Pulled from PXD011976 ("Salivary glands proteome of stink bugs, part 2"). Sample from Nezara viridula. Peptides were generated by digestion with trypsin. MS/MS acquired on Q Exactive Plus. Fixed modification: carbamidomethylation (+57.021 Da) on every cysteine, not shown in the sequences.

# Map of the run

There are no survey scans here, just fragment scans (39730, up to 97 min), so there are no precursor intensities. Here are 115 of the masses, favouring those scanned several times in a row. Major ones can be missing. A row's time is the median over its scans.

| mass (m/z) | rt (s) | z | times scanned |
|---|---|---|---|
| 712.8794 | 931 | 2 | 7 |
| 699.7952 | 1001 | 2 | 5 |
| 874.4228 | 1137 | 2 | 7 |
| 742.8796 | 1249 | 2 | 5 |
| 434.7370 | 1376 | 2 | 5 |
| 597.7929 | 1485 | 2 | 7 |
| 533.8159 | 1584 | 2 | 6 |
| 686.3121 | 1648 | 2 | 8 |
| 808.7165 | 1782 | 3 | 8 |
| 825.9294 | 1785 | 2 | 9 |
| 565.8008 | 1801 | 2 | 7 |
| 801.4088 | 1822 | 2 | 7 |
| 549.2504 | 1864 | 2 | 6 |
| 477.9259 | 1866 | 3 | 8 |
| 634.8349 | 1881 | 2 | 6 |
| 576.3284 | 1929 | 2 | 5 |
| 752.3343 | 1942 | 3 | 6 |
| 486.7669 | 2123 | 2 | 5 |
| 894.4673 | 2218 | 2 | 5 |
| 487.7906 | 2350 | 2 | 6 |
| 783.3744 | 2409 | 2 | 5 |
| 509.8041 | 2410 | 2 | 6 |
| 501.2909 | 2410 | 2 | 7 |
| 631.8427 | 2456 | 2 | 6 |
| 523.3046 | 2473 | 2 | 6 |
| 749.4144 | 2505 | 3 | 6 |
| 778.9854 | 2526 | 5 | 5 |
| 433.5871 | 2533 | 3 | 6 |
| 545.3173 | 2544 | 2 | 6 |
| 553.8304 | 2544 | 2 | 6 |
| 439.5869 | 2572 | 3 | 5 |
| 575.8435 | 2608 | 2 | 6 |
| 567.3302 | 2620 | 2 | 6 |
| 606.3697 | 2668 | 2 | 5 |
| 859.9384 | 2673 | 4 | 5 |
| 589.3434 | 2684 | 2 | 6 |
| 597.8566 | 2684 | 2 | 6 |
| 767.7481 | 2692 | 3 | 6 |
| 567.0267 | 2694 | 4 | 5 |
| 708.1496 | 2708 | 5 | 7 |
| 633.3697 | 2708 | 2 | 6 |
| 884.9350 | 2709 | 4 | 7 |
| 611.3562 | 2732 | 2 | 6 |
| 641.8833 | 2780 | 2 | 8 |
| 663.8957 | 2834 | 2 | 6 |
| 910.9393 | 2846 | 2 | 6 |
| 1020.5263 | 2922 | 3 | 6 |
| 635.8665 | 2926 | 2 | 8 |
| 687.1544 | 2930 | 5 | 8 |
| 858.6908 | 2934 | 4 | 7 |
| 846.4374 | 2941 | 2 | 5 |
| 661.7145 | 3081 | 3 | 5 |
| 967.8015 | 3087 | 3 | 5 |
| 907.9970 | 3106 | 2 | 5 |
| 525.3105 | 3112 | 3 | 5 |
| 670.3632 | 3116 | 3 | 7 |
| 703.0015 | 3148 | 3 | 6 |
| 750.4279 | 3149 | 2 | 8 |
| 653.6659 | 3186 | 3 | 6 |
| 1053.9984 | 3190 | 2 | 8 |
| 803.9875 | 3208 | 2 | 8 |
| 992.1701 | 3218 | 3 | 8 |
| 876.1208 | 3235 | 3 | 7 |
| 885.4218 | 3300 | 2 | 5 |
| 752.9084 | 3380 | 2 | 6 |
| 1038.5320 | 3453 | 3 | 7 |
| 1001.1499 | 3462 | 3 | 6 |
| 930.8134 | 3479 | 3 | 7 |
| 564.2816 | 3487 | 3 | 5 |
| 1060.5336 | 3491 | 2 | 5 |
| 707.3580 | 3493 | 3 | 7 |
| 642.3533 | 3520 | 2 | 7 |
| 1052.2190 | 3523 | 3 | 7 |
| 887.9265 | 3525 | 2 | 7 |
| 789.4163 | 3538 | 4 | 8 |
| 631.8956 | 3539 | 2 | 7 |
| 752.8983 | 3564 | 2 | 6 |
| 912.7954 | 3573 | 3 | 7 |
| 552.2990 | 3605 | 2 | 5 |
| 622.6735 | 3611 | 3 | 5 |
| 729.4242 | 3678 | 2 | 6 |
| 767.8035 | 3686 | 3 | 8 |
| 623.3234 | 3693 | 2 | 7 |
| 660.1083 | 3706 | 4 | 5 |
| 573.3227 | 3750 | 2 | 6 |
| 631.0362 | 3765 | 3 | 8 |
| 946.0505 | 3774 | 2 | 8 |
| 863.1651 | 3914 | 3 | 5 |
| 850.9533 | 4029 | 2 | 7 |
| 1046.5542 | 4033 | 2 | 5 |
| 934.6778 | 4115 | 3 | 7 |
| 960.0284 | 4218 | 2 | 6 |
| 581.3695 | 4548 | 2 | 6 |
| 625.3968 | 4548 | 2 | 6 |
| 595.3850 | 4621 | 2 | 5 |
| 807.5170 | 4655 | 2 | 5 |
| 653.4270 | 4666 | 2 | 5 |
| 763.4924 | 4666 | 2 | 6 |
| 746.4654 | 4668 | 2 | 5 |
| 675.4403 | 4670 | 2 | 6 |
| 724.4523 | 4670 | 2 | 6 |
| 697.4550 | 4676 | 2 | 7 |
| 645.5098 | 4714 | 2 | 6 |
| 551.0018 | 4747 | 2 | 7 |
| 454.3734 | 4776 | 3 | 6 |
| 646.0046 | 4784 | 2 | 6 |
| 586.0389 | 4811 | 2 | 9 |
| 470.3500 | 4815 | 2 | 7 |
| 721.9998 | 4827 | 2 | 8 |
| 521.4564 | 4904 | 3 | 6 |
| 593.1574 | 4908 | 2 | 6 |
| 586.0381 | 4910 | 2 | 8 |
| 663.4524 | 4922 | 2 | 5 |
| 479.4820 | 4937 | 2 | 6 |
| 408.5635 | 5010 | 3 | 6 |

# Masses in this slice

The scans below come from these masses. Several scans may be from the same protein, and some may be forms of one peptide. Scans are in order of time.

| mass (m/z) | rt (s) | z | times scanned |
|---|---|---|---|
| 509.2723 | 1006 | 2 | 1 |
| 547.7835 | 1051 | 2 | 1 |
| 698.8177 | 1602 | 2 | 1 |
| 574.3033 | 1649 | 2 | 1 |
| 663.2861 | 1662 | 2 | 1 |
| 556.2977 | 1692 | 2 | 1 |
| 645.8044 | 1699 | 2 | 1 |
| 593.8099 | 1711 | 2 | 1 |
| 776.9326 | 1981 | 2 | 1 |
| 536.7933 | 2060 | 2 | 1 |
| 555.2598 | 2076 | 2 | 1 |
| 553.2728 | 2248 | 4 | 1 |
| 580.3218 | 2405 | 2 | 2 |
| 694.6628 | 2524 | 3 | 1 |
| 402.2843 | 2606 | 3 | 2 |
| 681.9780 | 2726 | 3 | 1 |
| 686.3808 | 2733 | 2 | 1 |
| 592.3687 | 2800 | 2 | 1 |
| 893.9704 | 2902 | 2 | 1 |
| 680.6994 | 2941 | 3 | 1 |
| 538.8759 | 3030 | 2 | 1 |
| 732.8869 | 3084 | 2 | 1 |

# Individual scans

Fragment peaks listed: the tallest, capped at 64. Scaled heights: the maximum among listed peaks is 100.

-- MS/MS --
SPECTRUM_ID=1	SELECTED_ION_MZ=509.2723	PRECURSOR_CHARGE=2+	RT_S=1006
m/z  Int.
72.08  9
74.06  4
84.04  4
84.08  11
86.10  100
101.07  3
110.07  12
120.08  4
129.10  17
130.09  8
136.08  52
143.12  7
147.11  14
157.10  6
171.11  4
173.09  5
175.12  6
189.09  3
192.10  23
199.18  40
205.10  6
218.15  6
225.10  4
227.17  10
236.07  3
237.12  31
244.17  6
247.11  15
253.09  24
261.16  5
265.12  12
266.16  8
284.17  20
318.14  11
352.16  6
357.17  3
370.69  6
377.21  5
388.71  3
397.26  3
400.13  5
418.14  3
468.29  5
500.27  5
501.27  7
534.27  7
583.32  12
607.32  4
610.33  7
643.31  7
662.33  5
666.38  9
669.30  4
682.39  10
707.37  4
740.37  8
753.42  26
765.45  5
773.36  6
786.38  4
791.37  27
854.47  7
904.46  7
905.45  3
What each peak is: 147.11: y1 +K | 284.17: y2 +H | 397.26: y3 +I | 468.29: y4 +A | 583.32: y5 +D | 682.39: y6 +V | 753.42: y7 +A | 377.21: y7²⁺ | 854.47: y8 +T | 265.12: b2 +YT | 129.10: y1-H2O | 130.09: y1-NH3 | 266.16: y2-H2O | 247.11: b2-H2O | 318.14: b3-H2O | 237.12: a2 | 500.27: precursor-H2O²⁺ | 143.12: int(AV-CO) | 171.11: int(AV) | 173.09: int(TA) | 357.17: int(AVDA) | 72.08: imm. V | 74.06: imm. T | 84.08: imm. K-NH3 | 86.10: imm. L/I | 110.07: imm. H | 136.08: imm. Y
First choice: YTAVDAIHK
Reliability: very high, 99%
Source protein: Prolyl-tRNA synthetase (NEZAVI_LOCUS3256, A0A9P0H018)

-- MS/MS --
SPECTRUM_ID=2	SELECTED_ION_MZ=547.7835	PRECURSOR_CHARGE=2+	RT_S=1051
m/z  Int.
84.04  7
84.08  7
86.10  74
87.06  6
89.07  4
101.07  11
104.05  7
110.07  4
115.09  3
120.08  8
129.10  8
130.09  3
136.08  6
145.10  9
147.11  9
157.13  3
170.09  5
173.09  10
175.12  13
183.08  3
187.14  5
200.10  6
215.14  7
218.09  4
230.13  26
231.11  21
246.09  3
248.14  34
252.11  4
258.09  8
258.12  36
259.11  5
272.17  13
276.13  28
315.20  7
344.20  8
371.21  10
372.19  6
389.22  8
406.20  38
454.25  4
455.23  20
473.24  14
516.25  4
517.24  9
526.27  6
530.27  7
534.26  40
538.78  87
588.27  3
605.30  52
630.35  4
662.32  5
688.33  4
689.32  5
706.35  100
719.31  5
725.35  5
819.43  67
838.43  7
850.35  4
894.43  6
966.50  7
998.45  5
What each peak is: 175.12: y1 +R | 406.20: y4 +GSS | 534.26: y5 +Q | 605.30: y6 +A | 706.35: y7 +T | 819.43: y8 +I | 966.50: y9 +F | 276.13: b2 +QF | 389.22: b3 +I | 516.25: y5-H2O | 517.24: y5-NH3 | 588.27: y6-NH3 | 688.33: y7-H2O | 689.32: y7-NH3 | 258.12: b2-H2O | 259.11: b2-NH3 | 371.21: b3-H2O | 372.19: b3-NH3 | 473.24: b4-NH3 | 101.07: a1 | 248.14: a2 | 538.78: precursor-H2O²⁺ | 145.10: int(TA-CO) | 173.09: int(TA) | 187.14: int(IT-CO) | 200.10: int(AQ) | 215.14: int(IT) | 84.04: imm. Q-NH3 | 86.10: imm. L/I | 120.08: imm. F
First choice: QFITAQGSSR
Reliability: very high, 99%
Source protein: Prolyl-tRNA synthetase (NEZAVI_LOCUS3256, A0A9P0H018)

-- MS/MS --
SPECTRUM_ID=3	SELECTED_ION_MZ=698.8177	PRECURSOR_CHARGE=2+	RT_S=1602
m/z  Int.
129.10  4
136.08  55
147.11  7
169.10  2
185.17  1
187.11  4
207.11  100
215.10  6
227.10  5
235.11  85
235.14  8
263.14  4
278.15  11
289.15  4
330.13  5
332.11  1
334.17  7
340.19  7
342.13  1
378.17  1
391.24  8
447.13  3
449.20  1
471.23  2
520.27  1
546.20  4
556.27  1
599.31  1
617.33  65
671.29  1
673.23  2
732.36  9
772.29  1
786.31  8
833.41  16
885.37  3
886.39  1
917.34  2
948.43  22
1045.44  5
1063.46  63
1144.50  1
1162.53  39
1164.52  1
What each peak is: 147.11: y1 +K | 278.15: y2 +M | 391.24: y3 +I | 617.33: y5 +PE | 732.36: y6 +D | 833.41: y7 +T | 948.43: y8 +D | 1063.46: y9 +D | 1162.53: y10 +V | 235.11: b2 +AY | 334.17: b3 +V | 449.20: b4 +D | 129.10: y1-H2O | 1045.44: y9-H2O | 207.11: a2 | 187.11: int(VD-CO) | 215.10: int(VD) | 227.10: int(PE) | 235.14: int(YV-CO) | 263.14: int(YV) | 330.13: int(VDD) | 332.11: int(DDT) | 340.19: int(PEI) | 342.13: int(DPE) | 378.17: int(YVD) | 447.13: int(DDTD) | 471.23: int(PEIM) | 136.08: imm. Y
First choice: AYVDDTDPEIMK
Reliability: very high, 99%
Source protein: Prolyl-tRNA synthetase (NEZAVI_LOCUS3256, A0A9P0H018)

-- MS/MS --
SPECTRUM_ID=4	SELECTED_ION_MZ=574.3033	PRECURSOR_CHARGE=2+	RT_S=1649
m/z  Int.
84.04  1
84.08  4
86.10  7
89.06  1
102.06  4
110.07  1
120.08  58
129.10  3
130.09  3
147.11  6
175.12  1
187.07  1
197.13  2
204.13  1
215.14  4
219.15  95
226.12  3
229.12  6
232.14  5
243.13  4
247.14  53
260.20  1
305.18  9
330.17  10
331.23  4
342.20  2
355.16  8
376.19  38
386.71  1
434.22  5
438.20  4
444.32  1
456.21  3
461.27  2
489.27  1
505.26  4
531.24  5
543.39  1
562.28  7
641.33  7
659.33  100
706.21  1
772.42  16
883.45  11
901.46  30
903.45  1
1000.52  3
What each peak is: 147.11: y1 +K | 204.13: y2 +G | 305.18: y3 +T | 434.22: y4 +E | 505.26: y5 +A | 562.28: y6 +G | 659.33: y7 +P | 330.17: y7²⁺ | 772.42: y8 +L | 386.71: y8²⁺ | 901.46: y9 +E | 247.14: b2 +FV | 376.19: b3 +E | 489.27: b4 +L | 129.10: y1-H2O | 130.09: y1-NH3 | 641.33: y7-H2O | 883.45: y9-H2O | 219.15: a2 | 461.27: a4 | 215.14: int(EL-CO) | 226.12: int(PGA) | 229.12: int(VE) | 243.13: int(EL) | 342.20: int(VEL) | 355.16: int(PGAE) | 456.21: int(PGAET) | 84.04: imm. E-H2O | 84.08: imm. K-NH3 | 86.10: imm. L/I | 102.06: imm. E | 120.08: imm. F
First choice: FVELPGAETGK
Reliability: very high, 99%
Source protein: Prolyl-tRNA synthetase (NEZAVI_LOCUS3256, A0A9P0H018)

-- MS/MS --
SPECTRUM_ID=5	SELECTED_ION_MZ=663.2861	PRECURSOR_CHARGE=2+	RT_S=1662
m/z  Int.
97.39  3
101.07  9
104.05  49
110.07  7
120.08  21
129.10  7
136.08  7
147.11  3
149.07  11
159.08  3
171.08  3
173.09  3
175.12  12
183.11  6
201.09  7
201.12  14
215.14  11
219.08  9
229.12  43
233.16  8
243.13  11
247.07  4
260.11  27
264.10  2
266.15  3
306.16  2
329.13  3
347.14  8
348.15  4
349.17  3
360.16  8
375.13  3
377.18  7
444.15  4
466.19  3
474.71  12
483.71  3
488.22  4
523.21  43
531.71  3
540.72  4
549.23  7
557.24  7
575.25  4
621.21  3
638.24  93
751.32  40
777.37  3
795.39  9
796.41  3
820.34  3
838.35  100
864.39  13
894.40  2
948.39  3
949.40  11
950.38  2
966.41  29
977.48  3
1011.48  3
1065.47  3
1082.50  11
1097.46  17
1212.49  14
What each peak is: 175.12: y1 +R | 306.16: y2 +M | 466.19: y3 +C | 523.21: y4 +G | 638.24: y5 +N(deam) | 751.32: y6 +L | 838.35: y7 +S | 966.41: y8 +Q | 483.71: y8²⁺ | 1097.46: y9 +M | 549.23: y9²⁺ | 1212.49: y10 +D | 229.12: b2 +ID | 360.16: b3 +M | 488.22: b4 +Q | 575.25: b5 +S | 621.21: y5-NH3 | 820.34: y7-H2O | 948.39: y8-H2O | 474.71: y8-H2O²⁺ | 540.72: y9-NH3²⁺ | 557.24: b5-H2O | 201.12: a2 | 219.08: int(DM-CO) | 247.07: int(DM) | 260.11: int(MQ) | 329.13: int(MQS-H2O) | 347.14: int(MQS) | 375.13: int(DMQ) | 101.07: imm. Q | 104.05: imm. M
First choice: IDMQSLN(deam)GCMR
Reliability: very high, 99%
Source protein: Prolyl-tRNA synthetase (NEZAVI_LOCUS3256, A0A9P0H018)

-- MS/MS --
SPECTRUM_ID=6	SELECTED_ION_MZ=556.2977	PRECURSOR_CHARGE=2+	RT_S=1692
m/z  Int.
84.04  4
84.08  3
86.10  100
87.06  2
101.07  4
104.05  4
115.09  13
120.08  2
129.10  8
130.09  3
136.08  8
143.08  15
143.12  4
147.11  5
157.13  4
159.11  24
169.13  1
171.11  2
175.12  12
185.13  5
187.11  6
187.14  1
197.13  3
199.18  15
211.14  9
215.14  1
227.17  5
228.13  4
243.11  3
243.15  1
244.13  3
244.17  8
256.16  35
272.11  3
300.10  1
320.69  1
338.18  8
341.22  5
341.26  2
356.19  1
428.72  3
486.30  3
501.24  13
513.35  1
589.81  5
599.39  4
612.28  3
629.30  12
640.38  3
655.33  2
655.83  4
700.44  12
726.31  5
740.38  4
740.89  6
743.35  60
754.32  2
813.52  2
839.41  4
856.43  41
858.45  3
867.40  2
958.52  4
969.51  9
What each peak is: 175.12: y1 +R | 338.18: y2 +Y | 501.24: y3 +Y | 629.30: y4 +Q | 743.35: y5 +N | 856.43: y6 +L | 428.72: y6²⁺ | 969.51: y7 +L | 143.08: b2 +AA | 256.16: b3 +L | 612.28: y4-NH3 | 839.41: y6-NH3 | 115.09: a2 | 157.13: int(AL-CO) | 185.13: int(AL) | 199.18: int(LL-CO) | 227.17: int(LL) | 228.13: int(LN) | 243.11: int(NQ) | 341.22: int(LLN) | 356.19: int(LNQ) | 84.04: imm. Q-NH3 | 86.10: imm. L/I | 87.06: imm. N | 101.07: imm. Q | 136.08: imm. Y
First choice: AALLNQYYR
Reliability: very high, 99%
Source protein: Prolyl-tRNA synthetase (NEZAVI_LOCUS3256, A0A9P0H018)

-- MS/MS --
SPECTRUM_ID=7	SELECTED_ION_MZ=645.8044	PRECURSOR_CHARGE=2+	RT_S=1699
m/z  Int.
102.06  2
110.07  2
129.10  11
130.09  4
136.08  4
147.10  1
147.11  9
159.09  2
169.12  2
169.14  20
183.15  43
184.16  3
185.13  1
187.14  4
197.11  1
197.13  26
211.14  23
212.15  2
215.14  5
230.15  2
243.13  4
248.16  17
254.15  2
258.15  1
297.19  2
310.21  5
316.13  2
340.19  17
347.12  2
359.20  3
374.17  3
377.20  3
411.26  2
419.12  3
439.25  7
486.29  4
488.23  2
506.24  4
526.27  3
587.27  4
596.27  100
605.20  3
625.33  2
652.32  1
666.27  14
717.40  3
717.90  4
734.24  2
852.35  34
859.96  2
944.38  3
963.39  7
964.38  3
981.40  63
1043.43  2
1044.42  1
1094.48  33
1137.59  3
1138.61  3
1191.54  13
What each peak is: 147.11: y1 +K | 248.16: y2 +T | 377.20: y3 +E | 506.24: y4 +E | 666.27: y5 +C | 852.35: y6 +W | 981.40: y7 +E | 1094.48: y8 +I | 1191.54: y9 +P | 596.27: y9²⁺ | 197.13: b2 +VP | 310.21: b3 +I | 439.25: b4 +E | 625.33: b5 +W | 130.09: y1-NH3 | 230.15: y2-H2O | 359.20: y3-H2O | 488.23: y4-H2O | 963.39: y7-H2O | 587.27: y9-H2O²⁺ | 169.14: a2 | 411.26: a4 | 183.15: int(PI-CO) | 211.14: int(PI) | 215.14: int(IE-CO) | 243.13: int(IE) | 316.13: int(EW) | 340.19: int(PIE) | 347.12: int(WC) | 419.12: int(CEE) | 526.27: int(PIEW) | 605.20: int(EWCE) | 159.09: imm. W
First choice: VPIEWCEETK
Reliability: very high, 99%
Source protein: Prolyl-tRNA synthetase (NEZAVI_LOCUS3256, A0A9P0H018)

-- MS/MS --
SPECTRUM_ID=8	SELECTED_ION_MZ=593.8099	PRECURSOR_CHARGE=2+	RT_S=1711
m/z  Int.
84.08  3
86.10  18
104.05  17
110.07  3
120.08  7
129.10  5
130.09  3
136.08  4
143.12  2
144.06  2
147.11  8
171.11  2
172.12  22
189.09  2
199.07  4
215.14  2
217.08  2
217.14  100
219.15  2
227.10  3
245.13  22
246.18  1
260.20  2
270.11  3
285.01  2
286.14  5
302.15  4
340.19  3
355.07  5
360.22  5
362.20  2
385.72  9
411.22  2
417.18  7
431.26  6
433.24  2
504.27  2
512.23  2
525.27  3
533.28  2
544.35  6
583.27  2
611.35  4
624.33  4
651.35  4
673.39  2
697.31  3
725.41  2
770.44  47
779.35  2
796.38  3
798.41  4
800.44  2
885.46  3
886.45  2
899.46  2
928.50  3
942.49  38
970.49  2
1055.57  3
What each peak is: 147.11: y1 +K | 246.18: y2 +V | 360.22: y3 +N | 431.26: y4 +A | 544.35: y5 +L | 673.39: y6 +E | 770.44: y7 +P | 385.72: y7²⁺ | 885.46: y8 +D | 942.49: y9 +G | 1055.57: y10 +I | 245.13: b2 +MI | 302.15: b3 +G | 417.18: b4 +D | 129.10: y1-H2O | 130.09: y1-NH3 | 217.14: a2 | 143.12: int(IG-CO) | 171.11: int(IG) | 227.10: int(PE) | 270.11: int(GDP) | 286.14: int(IGD) | 340.19: int(PEL) | 411.22: int(PELA) | 525.27: int(PELAN) | 624.33: int(PELANV) | 84.08: imm. K-NH3 | 86.10: imm. L/I | 104.05: imm. M
First choice: MIGDPELANVK
Reliability: very high, 99%
Source protein: Prolyl-tRNA synthetase (NEZAVI_LOCUS3256, A0A9P0H018)

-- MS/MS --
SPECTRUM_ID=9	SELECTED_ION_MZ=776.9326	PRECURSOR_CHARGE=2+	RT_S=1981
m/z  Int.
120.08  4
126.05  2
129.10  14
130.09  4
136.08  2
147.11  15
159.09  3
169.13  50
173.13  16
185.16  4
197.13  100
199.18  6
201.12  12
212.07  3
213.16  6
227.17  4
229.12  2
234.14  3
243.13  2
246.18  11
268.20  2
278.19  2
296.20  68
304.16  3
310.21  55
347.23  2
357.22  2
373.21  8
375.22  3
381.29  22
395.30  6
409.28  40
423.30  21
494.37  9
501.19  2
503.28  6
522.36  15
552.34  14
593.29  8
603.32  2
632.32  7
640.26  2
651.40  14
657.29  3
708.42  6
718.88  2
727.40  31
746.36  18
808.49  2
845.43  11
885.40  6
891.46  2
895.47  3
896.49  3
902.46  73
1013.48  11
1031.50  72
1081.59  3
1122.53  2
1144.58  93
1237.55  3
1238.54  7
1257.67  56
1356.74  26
What each peak is: 147.11: y1 +K | 246.18: y2 +V | 375.22: y3 +E | 503.28: y4 +Q | 632.32: y5 +E | 746.36: y6 +N | 845.43: y7 +V | 902.46: y8 +G | 1031.50: y9 +E | 1144.58: y10 +I | 1257.67: y11 +I | 1356.74: y12 +V | 727.40: y13²⁺ +P | 197.13: b2 +VP | 296.20: b3 +V | 409.28: b4 +I | 522.36: b5 +I | 651.40: b6 +E | 708.42: b7 +G | 129.10: y1-H2O | 130.09: y1-NH3 | 357.22: y3-H2O | 1013.48: y9-H2O | 718.88: y13-NH3²⁺ | 278.19: b3-H2O | 169.13: a2 | 268.20: a3 | 381.29: a4 | 494.37: a5 | 185.16: int(VI-CO) | 199.18: int(II-CO) | 201.12: int(EV-CO) | 213.16: int(VI) | 227.17: int(II) | 229.12: int(EV) | 243.13: int(IE) | 310.21: int(PVI) | 423.30: int(PVII) | 501.19: int(NEQE) | 552.34: int(PVIIE)
First choice: VPVIIEGVNEQEVK
Reliability: very high, 99%
Source protein: Prolyl-tRNA synthetase (NEZAVI_LOCUS3256, A0A9P0H018)

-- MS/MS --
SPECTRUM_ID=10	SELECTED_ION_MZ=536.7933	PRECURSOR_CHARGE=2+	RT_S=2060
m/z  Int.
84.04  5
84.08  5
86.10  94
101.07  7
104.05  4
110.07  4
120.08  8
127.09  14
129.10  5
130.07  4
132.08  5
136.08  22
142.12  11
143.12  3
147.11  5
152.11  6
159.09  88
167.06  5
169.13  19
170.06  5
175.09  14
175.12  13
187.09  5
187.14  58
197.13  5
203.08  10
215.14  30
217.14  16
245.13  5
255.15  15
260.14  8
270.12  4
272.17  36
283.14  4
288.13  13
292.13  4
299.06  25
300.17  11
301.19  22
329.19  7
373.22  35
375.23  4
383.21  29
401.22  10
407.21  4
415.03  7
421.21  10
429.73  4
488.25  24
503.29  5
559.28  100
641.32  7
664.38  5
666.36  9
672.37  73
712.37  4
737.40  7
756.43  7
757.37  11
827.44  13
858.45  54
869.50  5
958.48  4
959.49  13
What each peak is: 175.12: y1 +R | 272.17: y2 +P | 373.22: y3 +T | 488.25: y4 +D | 559.28: y5 +A | 672.37: y6 +L | 858.45: y7 +W | 429.73: y7²⁺ | 959.49: y8 +T | 215.14: b2 +LT | 401.22: b3 +W | 255.15: y2-NH3 | 421.21: y7-NH3²⁺ | 197.13: b2-H2O | 383.21: b3-H2O | 187.14: a2 | 260.14: int(TW-CO) | 270.12: int(TW-H2O) | 288.13: int(TW) | 300.17: int(WL) | 86.10: imm. L/I | 159.09: imm. W
First choice: LTWLADTPR
Reliability: very high, 99%
Source protein: Prolyl-tRNA synthetase (NEZAVI_LOCUS3256, A0A9P0H018)
Probably mixed in: KIEAAEDIAYQLSR, 3+, precursor 536.28. Ions: 375.23: y3 | 503.29: y4 | 666.36: y5 | 737.40: y6 | 757.37: b7

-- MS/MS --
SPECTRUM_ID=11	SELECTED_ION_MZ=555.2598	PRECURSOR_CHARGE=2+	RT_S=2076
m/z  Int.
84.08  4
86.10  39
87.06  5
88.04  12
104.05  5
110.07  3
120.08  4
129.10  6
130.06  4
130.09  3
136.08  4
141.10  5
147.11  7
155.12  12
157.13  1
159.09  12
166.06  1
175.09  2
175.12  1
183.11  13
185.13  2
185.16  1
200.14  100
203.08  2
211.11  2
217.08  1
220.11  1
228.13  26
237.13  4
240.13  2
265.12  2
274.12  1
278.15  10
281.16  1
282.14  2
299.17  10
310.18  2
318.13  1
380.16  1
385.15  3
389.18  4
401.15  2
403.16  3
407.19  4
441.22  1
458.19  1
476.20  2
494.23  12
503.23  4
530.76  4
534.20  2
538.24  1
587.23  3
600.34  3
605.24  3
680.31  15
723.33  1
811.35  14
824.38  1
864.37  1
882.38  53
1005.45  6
What each peak is: 147.11: y1 +K | 278.15: y2 +M | 407.19: y3 +E | 494.23: y4 +S | 680.31: y5 +W | 811.35: y6 +M | 882.38: y7 +A | 228.13: b2 +NI | 299.17: b3 +A | 129.10: y1-H2O | 130.09: y1-NH3 | 864.37: y7-H2O | 211.11: b2-NH3 | 281.16: b3-H2O | 282.14: b3-NH3 | 87.06: a1 | 200.14: a2 | 157.13: int(IA-CO) | 175.09: int(AM-CO) | 185.13: int(IA) | 203.08: int(AM) | 217.08: int(SE) | 274.12: int(WS) | 318.13: int(MW) | 385.15: int(WSE-H2O) | 403.16: int(WSE) | 534.20: int(MWSE) | 84.08: imm. K-NH3 | 86.10: imm. L/I | 104.05: imm. M | 159.09: imm. W
First choice: NIAMWSEMK
Reliability: very high, 99%
Source protein: Prolyl-tRNA synthetase (NEZAVI_LOCUS3256, A0A9P0H018)

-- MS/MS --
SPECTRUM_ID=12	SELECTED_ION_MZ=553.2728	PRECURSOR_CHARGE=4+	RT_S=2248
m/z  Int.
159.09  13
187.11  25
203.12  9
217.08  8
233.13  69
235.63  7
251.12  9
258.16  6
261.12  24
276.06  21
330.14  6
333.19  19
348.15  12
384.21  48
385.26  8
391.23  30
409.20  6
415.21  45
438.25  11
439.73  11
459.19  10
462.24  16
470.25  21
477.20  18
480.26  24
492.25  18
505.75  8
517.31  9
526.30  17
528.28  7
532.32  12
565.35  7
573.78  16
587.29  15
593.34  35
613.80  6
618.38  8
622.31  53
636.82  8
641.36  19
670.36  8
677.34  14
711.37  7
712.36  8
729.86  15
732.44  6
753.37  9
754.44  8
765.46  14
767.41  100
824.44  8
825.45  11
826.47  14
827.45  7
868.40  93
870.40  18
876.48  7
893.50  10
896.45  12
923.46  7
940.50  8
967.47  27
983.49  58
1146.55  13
What each peak is: 470.25: y4 | 235.63: y4²⁺ | 670.36: y6 +SI | 767.41: y7 +P | 384.21: y7²⁺ | 896.45: y8 +E | 983.49: y9 +S | 492.25: y9²⁺ | 1146.55: y10 +Y | 573.78: y10²⁺ | 622.31: y11²⁺ +P | 415.21: y11³⁺ | 333.19: b3 +KGF | 480.26: b4 +F | 593.34: b5 +I | 753.37: b6 +C | 868.40: b7 +D | 967.47: b8 +V | 439.73: y8-H2O²⁺ | 565.35: a5 | 217.08: int(SE) | 233.13: int(PY-CO) | 261.12: int(PY) | 276.06: int(CD) | 330.14: int(PYS-H2O) | 348.15: int(PYS) | 477.20: int(PYSE)
First choice: KGFFICDVPYSEPSIHTGR
Reliability: very high, 99%
Source protein: Prolyl-tRNA synthetase (NEZAVI_LOCUS3256, A0A9P0H018)

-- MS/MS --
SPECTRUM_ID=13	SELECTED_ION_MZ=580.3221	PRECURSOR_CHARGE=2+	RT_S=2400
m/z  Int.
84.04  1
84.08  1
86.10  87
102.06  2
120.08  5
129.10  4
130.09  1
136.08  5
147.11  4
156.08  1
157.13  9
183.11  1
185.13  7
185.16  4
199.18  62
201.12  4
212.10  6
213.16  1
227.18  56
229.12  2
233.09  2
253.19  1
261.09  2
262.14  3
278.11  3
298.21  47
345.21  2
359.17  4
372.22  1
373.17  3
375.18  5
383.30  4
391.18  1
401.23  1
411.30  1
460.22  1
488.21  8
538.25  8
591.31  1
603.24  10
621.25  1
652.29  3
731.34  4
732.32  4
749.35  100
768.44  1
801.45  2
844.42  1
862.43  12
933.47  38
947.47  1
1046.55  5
What each peak is: 147.11: y1 +K | 262.14: y2 +D | 391.18: y3 +E | 538.25: y4 +F | 652.29: y5 +N | 749.35: y6 +P | 375.18: y6²⁺ | 862.43: y7 +I | 933.47: y8 +A | 1046.55: y9 +L | 227.18: b2 +IL | 298.21: b3 +A | 411.30: b4 +I | 129.10: y1-H2O | 130.09: y1-NH3 | 373.17: y3-H2O | 731.34: y6-H2O | 732.32: y6-NH3 | 844.42: y7-H2O | 199.18: a2 | 383.30: a4 | 157.13: int(LA-CO) | 185.13: int(LA) | 212.10: int(PN) | 359.17: int(PNF) | 603.24: int(PNFED) | 84.04: imm. E-H2O | 84.08: imm. K-NH3 | 86.10: imm. L/I | 102.06: imm. E | 120.08: imm. F
First choice: ILAIPNFEDK
Reliability: very high, 99%
Source protein: Prolyl-tRNA synthetase (NEZAVI_LOCUS3256, A0A9P0H018)

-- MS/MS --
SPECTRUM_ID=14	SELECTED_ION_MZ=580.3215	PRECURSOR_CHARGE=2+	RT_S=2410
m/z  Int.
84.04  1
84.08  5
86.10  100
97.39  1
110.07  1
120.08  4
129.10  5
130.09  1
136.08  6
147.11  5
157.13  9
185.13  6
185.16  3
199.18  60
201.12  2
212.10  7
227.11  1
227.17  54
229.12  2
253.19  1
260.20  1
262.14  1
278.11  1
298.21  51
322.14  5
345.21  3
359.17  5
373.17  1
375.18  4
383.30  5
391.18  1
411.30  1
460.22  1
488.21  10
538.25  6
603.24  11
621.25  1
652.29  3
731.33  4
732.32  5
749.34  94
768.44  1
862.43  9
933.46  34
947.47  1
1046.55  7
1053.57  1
Same precursor as scan 13 and at about the same time. Shared peaks include scan 13's y3, y4, y5, y6, y6²⁺, y7, y8 and y9.
What each peak is: 147.11: y1 +K | 262.14: y2 +D | 391.18: y3 +E | 538.25: y4 +F | 652.29: y5 +N | 749.34: y6 +P | 375.18: y6²⁺ | 862.43: y7 +I | 933.46: y8 +A | 1046.55: y9 +L | 227.17: b2 +IL | 298.21: b3 +A | 411.30: b4 +I | 129.10: y1-H2O | 130.09: y1-NH3 | 373.17: y3-H2O | 731.33: y6-H2O | 732.32: y6-NH3 | 199.18: a2 | 383.30: a4 | 157.13: int(LA-CO) | 185.13: int(LA) | 212.10: int(PN) | 359.17: int(PNF) | 488.21: int(PNFE) | 603.24: int(PNFED) | 84.04: imm. E-H2O | 84.08: imm. K-NH3 | 86.10: imm. L/I | 120.08: imm. F
First choice: ILAIPNFEDK
Reliability: very high, 99%
Source protein: Prolyl-tRNA synthetase (NEZAVI_LOCUS3256, A0A9P0H018)

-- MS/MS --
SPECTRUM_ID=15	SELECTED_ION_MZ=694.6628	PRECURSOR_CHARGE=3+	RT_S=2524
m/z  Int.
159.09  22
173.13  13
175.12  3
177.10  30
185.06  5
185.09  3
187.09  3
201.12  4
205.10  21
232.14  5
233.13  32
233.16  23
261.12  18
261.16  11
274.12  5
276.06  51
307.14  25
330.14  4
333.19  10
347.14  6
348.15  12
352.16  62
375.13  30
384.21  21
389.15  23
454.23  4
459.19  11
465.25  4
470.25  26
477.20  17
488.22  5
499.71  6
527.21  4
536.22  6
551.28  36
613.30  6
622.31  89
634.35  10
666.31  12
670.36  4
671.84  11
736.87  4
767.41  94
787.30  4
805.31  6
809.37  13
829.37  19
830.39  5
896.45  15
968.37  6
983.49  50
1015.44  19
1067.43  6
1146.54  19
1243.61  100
Against scan 12, this peptide measures about 128.10 Da lighter. Shared peaks include that scan's y4, y6, y7, y7²⁺, y8, y9, y10 and y11²⁺. Moved by the same mass: that scan's b3 to 205.10 (b2 here), b4 to 352.16 (b3 here), b5 to 465.25 (b4 here).
What each peak is: 175.12: y1 +R | 232.14: y2 +G | 333.19: y3 +T | 470.25: y4 +H | 670.36: y6 +SI | 767.41: y7 +P | 384.21: y7²⁺ | 896.45: y8 +E | 983.49: y9 +S | 1146.54: y10 +Y | 1243.61: y11 +P | 622.31: y11²⁺ | 671.84: y12²⁺ +V | 809.37: y14²⁺ +CD | 205.10: b2 +GF | 352.16: b3 +F | 465.25: b4 +I | 613.30: y11-H2O²⁺ | 187.09: b2-H2O | 177.10: a2 | 173.13: int(SI-CO) | 185.09: int(PS) | 201.12: int(SI) | 233.13: int(PY-CO) | 233.16: int(FI-CO) | 261.12: int(PY) | 261.16: int(FI) | 274.12: int(IC) | 276.06: int(CD) | 330.14: int(PYS-H2O) | 348.15: int(PYS) | 375.13: int(CDV) | 389.15: int(ICD) | 477.20: int(PYSE) | 488.22: int(ICDV) | 536.22: int(FICD)
First choice: GFFICDVPYSEPSIHTGR
Reliability: very high, 99%
Source protein: Prolyl-tRNA synthetase (NEZAVI_LOCUS3256, A0A9P0H018)

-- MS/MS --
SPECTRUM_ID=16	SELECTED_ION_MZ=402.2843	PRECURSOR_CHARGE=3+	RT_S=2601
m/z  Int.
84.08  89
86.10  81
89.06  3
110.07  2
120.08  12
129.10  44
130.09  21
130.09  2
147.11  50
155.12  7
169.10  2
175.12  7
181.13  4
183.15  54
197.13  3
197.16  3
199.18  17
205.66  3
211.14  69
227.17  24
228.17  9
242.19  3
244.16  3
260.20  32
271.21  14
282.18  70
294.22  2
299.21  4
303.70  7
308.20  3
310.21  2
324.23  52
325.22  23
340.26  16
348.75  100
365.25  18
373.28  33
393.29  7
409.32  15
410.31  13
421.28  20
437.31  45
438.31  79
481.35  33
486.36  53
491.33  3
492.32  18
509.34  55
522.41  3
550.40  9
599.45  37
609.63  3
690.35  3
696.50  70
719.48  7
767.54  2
What each peak is: 147.11: y1 +K | 260.20: y2 +I | 373.28: y3 +L | 486.36: y4 +I | 599.45: y5 +L | 696.50: y6 +P | 348.75: y6²⁺ | 767.54: y7 +A | 228.17: b2 +KV | 325.22: b3 +P | 438.31: b4 +L | 509.34: b5 +A | 303.70: b6²⁺ +P | 719.48: b7 +L | 129.10: y1-H2O | 130.09: y1-NH3 | 242.19: y2-H2O | 211.14: b2-NH3 | 308.20: b3-NH3 | 421.28: b4-NH3 | 491.33: b5-H2O | 492.32: b5-NH3 | 410.31: a4 | 481.35: a5 | 169.10: int(AP) | 197.13: int(VP) | 199.18: int(LI-CO) | 227.17: int(LI) | 282.18: int(PLA) | 310.21: int(VPL) | 324.23: int(PLI) | 340.26: int(LIL) | 437.31: int(PLIL) | 550.40: int(PLILI) | 84.08: imm. K-NH3 | 86.10: imm. L/I
First choice: KVPLAPLILIK
Reliability: very high, 99%
Source protein: Prolyl-tRNA synthetase (NEZAVI_LOCUS3256, A0A9P0H018)

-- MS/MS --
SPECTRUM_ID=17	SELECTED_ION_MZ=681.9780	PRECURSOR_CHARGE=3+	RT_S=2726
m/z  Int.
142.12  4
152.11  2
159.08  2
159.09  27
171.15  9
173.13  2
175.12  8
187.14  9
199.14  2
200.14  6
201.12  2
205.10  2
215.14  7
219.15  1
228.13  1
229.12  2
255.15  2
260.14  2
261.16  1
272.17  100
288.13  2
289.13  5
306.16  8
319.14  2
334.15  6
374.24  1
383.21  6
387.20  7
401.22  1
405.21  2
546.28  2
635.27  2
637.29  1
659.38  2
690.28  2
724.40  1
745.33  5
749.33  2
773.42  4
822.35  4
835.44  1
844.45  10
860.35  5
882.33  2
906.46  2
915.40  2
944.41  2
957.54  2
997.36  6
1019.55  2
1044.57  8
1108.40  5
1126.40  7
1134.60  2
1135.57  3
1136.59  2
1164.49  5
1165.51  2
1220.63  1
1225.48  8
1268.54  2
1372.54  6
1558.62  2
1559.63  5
What each peak is: 175.12: y1 +R | 272.17: y2 +P | 387.20: y3 +D | 745.33: y6 +GWD | 860.35: y7 +D | 1268.54: y11 | 822.35: y14²⁺ +FVE | 915.40: y15²⁺ +W | 215.14: b2 +LT | 401.22: b3 +W | 255.15: y2-NH3 | 690.28: y12-H2O²⁺ | 383.21: b3-H2O | 187.14: a2 | 201.12: int(VE-CO) | 229.12: int(VE) | 260.14: int(TW-CO) | 288.13: int(TW) | 306.16: int(WF-CO) | 334.15: int(WF) | 159.09: imm. W
First choice: LTWFVEN(deam)GHVDGWDDPR
Reliability: high, 95%
Source protein: Prolyl-tRNA synthetase (NEZAVI_LOCUS3256, A0A9P0H018)

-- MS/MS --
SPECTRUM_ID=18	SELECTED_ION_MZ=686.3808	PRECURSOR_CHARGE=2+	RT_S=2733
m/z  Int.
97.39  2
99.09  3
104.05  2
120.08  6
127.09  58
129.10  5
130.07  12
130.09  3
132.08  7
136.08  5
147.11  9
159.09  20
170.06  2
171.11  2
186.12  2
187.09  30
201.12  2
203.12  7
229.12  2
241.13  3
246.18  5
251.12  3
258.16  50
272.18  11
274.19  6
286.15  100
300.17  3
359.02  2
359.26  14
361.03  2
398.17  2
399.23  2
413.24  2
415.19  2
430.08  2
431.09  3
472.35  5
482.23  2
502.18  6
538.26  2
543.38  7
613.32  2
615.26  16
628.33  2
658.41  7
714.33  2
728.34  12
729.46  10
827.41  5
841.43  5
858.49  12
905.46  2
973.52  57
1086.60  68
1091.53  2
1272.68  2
What each peak is: 147.11: y1 +K | 246.18: y2 +V | 359.26: y3 +L | 472.35: y4 +I | 543.38: y5 +A | 658.41: y6 +D | 729.46: y7 +A | 858.49: y8 +E | 973.52: y9 +D | 1086.60: y10 +I | 1272.68: y11 +W | 286.15: b2 +VW | 399.23: b3 +I | 129.10: y1-H2O | 130.09: y1-NH3 | 628.33: y11-NH3²⁺ | 258.16: a2 | 201.12: int(ID-CO) | 229.12: int(ID) | 272.18: int(WI-CO) | 300.17: int(WI) | 413.24: int(DAIL) | 415.19: int(WID) | 159.09: imm. W
First choice: VWIDEADAILVK
Reliability: very high, 99%
Source protein: Prolyl-tRNA synthetase (NEZAVI_LOCUS3256, A0A9P0H018)

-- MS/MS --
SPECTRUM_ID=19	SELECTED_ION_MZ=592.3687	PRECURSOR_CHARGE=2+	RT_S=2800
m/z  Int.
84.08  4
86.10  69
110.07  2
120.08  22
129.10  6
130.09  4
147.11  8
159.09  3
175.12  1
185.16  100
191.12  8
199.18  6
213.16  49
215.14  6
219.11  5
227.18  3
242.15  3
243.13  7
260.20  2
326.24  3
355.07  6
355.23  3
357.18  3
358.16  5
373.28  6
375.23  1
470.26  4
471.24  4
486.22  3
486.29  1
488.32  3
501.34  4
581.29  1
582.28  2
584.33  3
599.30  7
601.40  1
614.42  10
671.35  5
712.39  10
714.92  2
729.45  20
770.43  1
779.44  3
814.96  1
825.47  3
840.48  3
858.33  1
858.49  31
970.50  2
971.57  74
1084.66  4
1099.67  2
What each peak is: 147.11: y1 +K | 260.20: y2 +L | 373.28: y3 +L | 501.34: y4 +Q | 614.42: y5 +L | 729.45: y6 +D | 858.49: y7 +E | 971.57: y8 +L | 486.29: y8²⁺ | 1084.66: y9 +I | 213.16: b2 +VI | 326.24: b3 +L | 129.10: y1-H2O | 130.09: y1-NH3 | 840.48: y7-H2O | 185.16: a2 | 199.18: int(IL-CO) | 215.14: int(LE-CO) | 227.18: int(IL) | 242.15: int(LQ) | 243.13: int(LE) | 355.23: int(LQL) | 357.18: int(DLQ) | 358.16: int(LED) | 470.26: int(DLQL) | 471.24: int(ILED) | 486.22: int(EDLQ) | 84.08: imm. K-NH3 | 86.10: imm. L/I
First choice: VILEDLQLLK
Reliability: very high, 99%
Source protein: Prolyl-tRNA synthetase (NEZAVI_LOCUS3256, A0A9P0H018)

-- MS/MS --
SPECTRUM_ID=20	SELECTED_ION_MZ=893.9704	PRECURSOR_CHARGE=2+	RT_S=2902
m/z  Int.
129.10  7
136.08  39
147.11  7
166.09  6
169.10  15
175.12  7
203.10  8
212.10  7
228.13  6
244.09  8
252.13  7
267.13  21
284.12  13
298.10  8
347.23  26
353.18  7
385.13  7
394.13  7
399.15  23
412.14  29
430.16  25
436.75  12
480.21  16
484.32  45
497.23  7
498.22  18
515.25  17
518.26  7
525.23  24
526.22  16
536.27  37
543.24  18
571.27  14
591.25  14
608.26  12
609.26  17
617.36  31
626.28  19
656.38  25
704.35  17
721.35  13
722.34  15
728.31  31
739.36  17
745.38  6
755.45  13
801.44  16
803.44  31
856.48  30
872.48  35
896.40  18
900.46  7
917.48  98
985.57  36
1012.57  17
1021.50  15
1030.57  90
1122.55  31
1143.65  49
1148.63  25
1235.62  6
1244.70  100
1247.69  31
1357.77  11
What each peak is: 147.11: y1 +K | 347.23: y3 +SI | 617.36: y6 +GNV | 803.44: y7 +W | 917.48: y8 +N | 1030.57: y9 +I | 1143.65: y10 +L | 1244.70: y11 +T | 1357.77: y12 +I | 430.16: b4 | 543.24: b5 +I | 129.10: y1-H2O | 900.46: y8-NH3 | 298.10: b3-H2O | 412.14: b4-H2O | 525.23: b5-H2O | 626.28: b6-H2O | 739.36: b7-H2O | 515.25: a5 | 228.13: int(NI) | 244.09: int(EN)
First choice: EGENITLINWGNVSIK
Reliability: very high, 99%
Source protein: Prolyl-tRNA synthetase (NEZAVI_LOCUS3256, A0A9P0H018)

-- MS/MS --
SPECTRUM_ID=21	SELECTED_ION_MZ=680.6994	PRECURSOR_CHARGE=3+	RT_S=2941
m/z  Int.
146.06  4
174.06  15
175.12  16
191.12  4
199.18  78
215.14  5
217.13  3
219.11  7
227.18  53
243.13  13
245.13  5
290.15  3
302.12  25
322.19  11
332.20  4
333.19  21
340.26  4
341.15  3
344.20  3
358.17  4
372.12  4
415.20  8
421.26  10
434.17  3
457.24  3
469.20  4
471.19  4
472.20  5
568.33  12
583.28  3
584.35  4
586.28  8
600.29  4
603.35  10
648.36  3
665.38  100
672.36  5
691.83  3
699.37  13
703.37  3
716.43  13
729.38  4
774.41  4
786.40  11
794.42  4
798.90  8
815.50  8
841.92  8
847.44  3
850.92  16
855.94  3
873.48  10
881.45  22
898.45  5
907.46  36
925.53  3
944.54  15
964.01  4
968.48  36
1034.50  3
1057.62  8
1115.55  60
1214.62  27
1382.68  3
What each peak is: 175.12: y1 +R | 322.19: y2 +F | 421.26: y3 +V | 568.33: y4 +F | 665.38: y5 +P | 333.19: y5²⁺ | 794.42: y6 +E | 881.45: y7 +S | 968.48: y8 +S | 1115.55: y9 +F | 1214.62: y10 +V | 729.38: y12²⁺ +DK | 786.40: y13²⁺ +N | 850.92: y14²⁺ +E | 907.46: y15²⁺ +I | 964.01: y16²⁺ +L | 227.18: b2 +LL | 340.26: b3 +I | 925.53: b8 | 648.36: y5-NH3 | 841.92: y14-H2O²⁺ | 898.45: y15-H2O²⁺ | 199.18: a2 | 215.14: int(IE-CO) | 217.13: int(PF-CO) | 243.13: int(IE) | 245.13: int(PF) | 344.20: int(PFV) | 358.17: int(NDK) | 457.24: int(NDKV) | 472.20: int(IEND)
First choice: LLIENDKVFSSEPFVFR
Reliability: very high, 99%
Source protein: Prolyl-tRNA synthetase (NEZAVI_LOCUS3256, A0A9P0H018)

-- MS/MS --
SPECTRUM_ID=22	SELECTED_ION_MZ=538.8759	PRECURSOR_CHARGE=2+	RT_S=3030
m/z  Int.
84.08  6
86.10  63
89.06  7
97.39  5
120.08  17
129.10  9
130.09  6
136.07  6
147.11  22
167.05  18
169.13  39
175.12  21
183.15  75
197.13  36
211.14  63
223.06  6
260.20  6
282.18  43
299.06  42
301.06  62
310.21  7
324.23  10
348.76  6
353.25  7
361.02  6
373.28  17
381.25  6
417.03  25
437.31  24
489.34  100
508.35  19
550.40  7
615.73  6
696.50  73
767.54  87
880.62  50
Against scan 16, this peptide measures about 128.09 Da lighter. Shared peaks include scan 16's y1, y2, y3, y6, y6²⁺ and y7. Shifted by that mass: that scan's b3 to 197.13 (b2 here), b4 to 310.21 (b3 here), b5 to 381.25 (b4 here).
What each peak is: 147.11: y1 +K | 260.20: y2 +I | 373.28: y3 +L | 696.50: y6 +PLI | 348.76: y6²⁺ | 767.54: y7 +A | 880.62: y8 +L | 489.34: y9²⁺ +P | 197.13: b2 +VP | 310.21: b3 +L | 381.25: b4 +A | 129.10: y1-H2O | 130.09: y1-NH3 | 169.13: a2 | 353.25: a4 | 183.15: int(PL-CO) | 211.14: int(PL) | 282.18: int(PLA) | 324.23: int(PLI) | 437.31: int(PLIL) | 84.08: imm. K-NH3 | 86.10: imm. L/I
First choice: VPLAPLILIK
Reliability: very high, 99%
Source protein: Prolyl-tRNA synthetase (NEZAVI_LOCUS3256, A0A9P0H018)

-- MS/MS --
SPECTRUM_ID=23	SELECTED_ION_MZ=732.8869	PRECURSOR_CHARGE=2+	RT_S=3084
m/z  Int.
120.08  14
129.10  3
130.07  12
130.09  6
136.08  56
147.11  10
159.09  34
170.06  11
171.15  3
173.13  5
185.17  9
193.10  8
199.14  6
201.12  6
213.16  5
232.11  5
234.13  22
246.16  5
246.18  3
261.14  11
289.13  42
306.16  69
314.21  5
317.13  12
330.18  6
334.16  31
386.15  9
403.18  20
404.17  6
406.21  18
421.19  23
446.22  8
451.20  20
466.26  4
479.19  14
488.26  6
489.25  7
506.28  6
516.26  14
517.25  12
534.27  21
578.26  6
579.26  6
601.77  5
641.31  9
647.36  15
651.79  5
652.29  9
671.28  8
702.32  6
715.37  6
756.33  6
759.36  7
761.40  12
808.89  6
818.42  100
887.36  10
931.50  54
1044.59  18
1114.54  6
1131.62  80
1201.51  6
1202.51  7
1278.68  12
What each peak is: 147.11: y1 +K | 246.18: y2 +V | 406.21: y3 +C | 761.40: y6 +NLQ | 466.26: y8²⁺ +IG | 1044.59: y9 +L | 1131.62: y10 +S | 1278.68: y11 +F | 334.16: b2 +WF | 421.19: b3 +S | 534.27: b4 +L | 647.36: b5 +I | 818.42: b7 +GN | 931.50: b8 +L | 129.10: y1-H2O | 130.09: y1-NH3 | 517.25: y4-NH3 | 403.18: b3-H2O | 516.26: b4-H2O | 306.16: a2 | 506.28: a4 | 173.13: int(SL-CO) | 201.12: int(SL) | 314.21: int(SLI) | 120.08: imm. F | 159.09: imm. W
First choice: WFSLIGNLQCVK
Reliability: very high, 99%
Source protein: Prolyl-tRNA synthetase (NEZAVI_LOCUS3256, A0A9P0H018)

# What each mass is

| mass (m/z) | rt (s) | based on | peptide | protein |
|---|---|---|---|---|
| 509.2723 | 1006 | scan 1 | YTAVDAIHK | Prolyl-tRNA synthetase (A0A9P0H018) |
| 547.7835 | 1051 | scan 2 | QFITAQGSSR | Prolyl-tRNA synthetase (A0A9P0H018) |
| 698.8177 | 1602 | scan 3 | AYVDDTDPEIMK | Prolyl-tRNA synthetase (A0A9P0H018) |
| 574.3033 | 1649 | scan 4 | FVELPGAETGK | Prolyl-tRNA synthetase (A0A9P0H018) |
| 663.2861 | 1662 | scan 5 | IDMQSLN(deam)GCMR | Prolyl-tRNA synthetase (A0A9P0H018) |
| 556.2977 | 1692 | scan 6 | AALLNQYYR | Prolyl-tRNA synthetase (A0A9P0H018) |
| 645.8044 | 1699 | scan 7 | VPIEWCEETK | Prolyl-tRNA synthetase (A0A9P0H018) |
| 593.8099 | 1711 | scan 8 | MIGDPELANVK | Prolyl-tRNA synthetase (A0A9P0H018) |
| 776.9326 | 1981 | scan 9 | VPVIIEGVNEQEVK | Prolyl-tRNA synthetase (A0A9P0H018) |
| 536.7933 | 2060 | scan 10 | LTWLADTPR | Prolyl-tRNA synthetase (A0A9P0H018) |
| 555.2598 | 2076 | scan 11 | NIAMWSEMK | Prolyl-tRNA synthetase (A0A9P0H018) |
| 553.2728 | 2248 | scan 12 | KGFFICDVPYSEPSIHTGR | Prolyl-tRNA synthetase (A0A9P0H018) |
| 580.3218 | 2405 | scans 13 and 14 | ILAIPNFEDK | Prolyl-tRNA synthetase (A0A9P0H018) |
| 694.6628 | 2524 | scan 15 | GFFICDVPYSEPSIHTGR | Prolyl-tRNA synthetase (A0A9P0H018) |
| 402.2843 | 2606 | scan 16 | KVPLAPLILIK | Prolyl-tRNA synthetase (A0A9P0H018) |
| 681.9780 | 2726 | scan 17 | LTWFVEN(deam)GHVDGWDDPR | Prolyl-tRNA synthetase (A0A9P0H018) |
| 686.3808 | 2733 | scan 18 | VWIDEADAILVK | Prolyl-tRNA synthetase (A0A9P0H018) |
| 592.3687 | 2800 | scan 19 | VILEDLQLLK | Prolyl-tRNA synthetase (A0A9P0H018) |
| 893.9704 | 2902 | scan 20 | EGENITLINWGNVSIK | Prolyl-tRNA synthetase (A0A9P0H018) |
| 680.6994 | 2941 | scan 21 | LLIENDKVFSSEPFVFR | Prolyl-tRNA synthetase (A0A9P0H018) |
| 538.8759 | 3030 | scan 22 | VPLAPLILIK | Prolyl-tRNA synthetase (A0A9P0H018) |
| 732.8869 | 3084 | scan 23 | WFSLIGNLQCVK | Prolyl-tRNA synthetase (A0A9P0H018) |

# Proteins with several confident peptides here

- Scans 1, 2, 3, 4, 5, 6, 7, 8, 9, 10, 11, 12, 13, 14, 15, 16, 17, 18, 19, 20, 21, 22 and 23: 22 peptides of Prolyl-tRNA synthetase (NEZAVI_LOCUS3256, A0A9P0H018). These scans cover residues 9-19, 25-51, 145-156, 186-196, 216-224, 250-259, 288-299, 318-326, 341-351, 437-453, 472-481, 506-528, 549-576, 588-597, 605-613, 653-663 and 673-691 of its 1716 residues.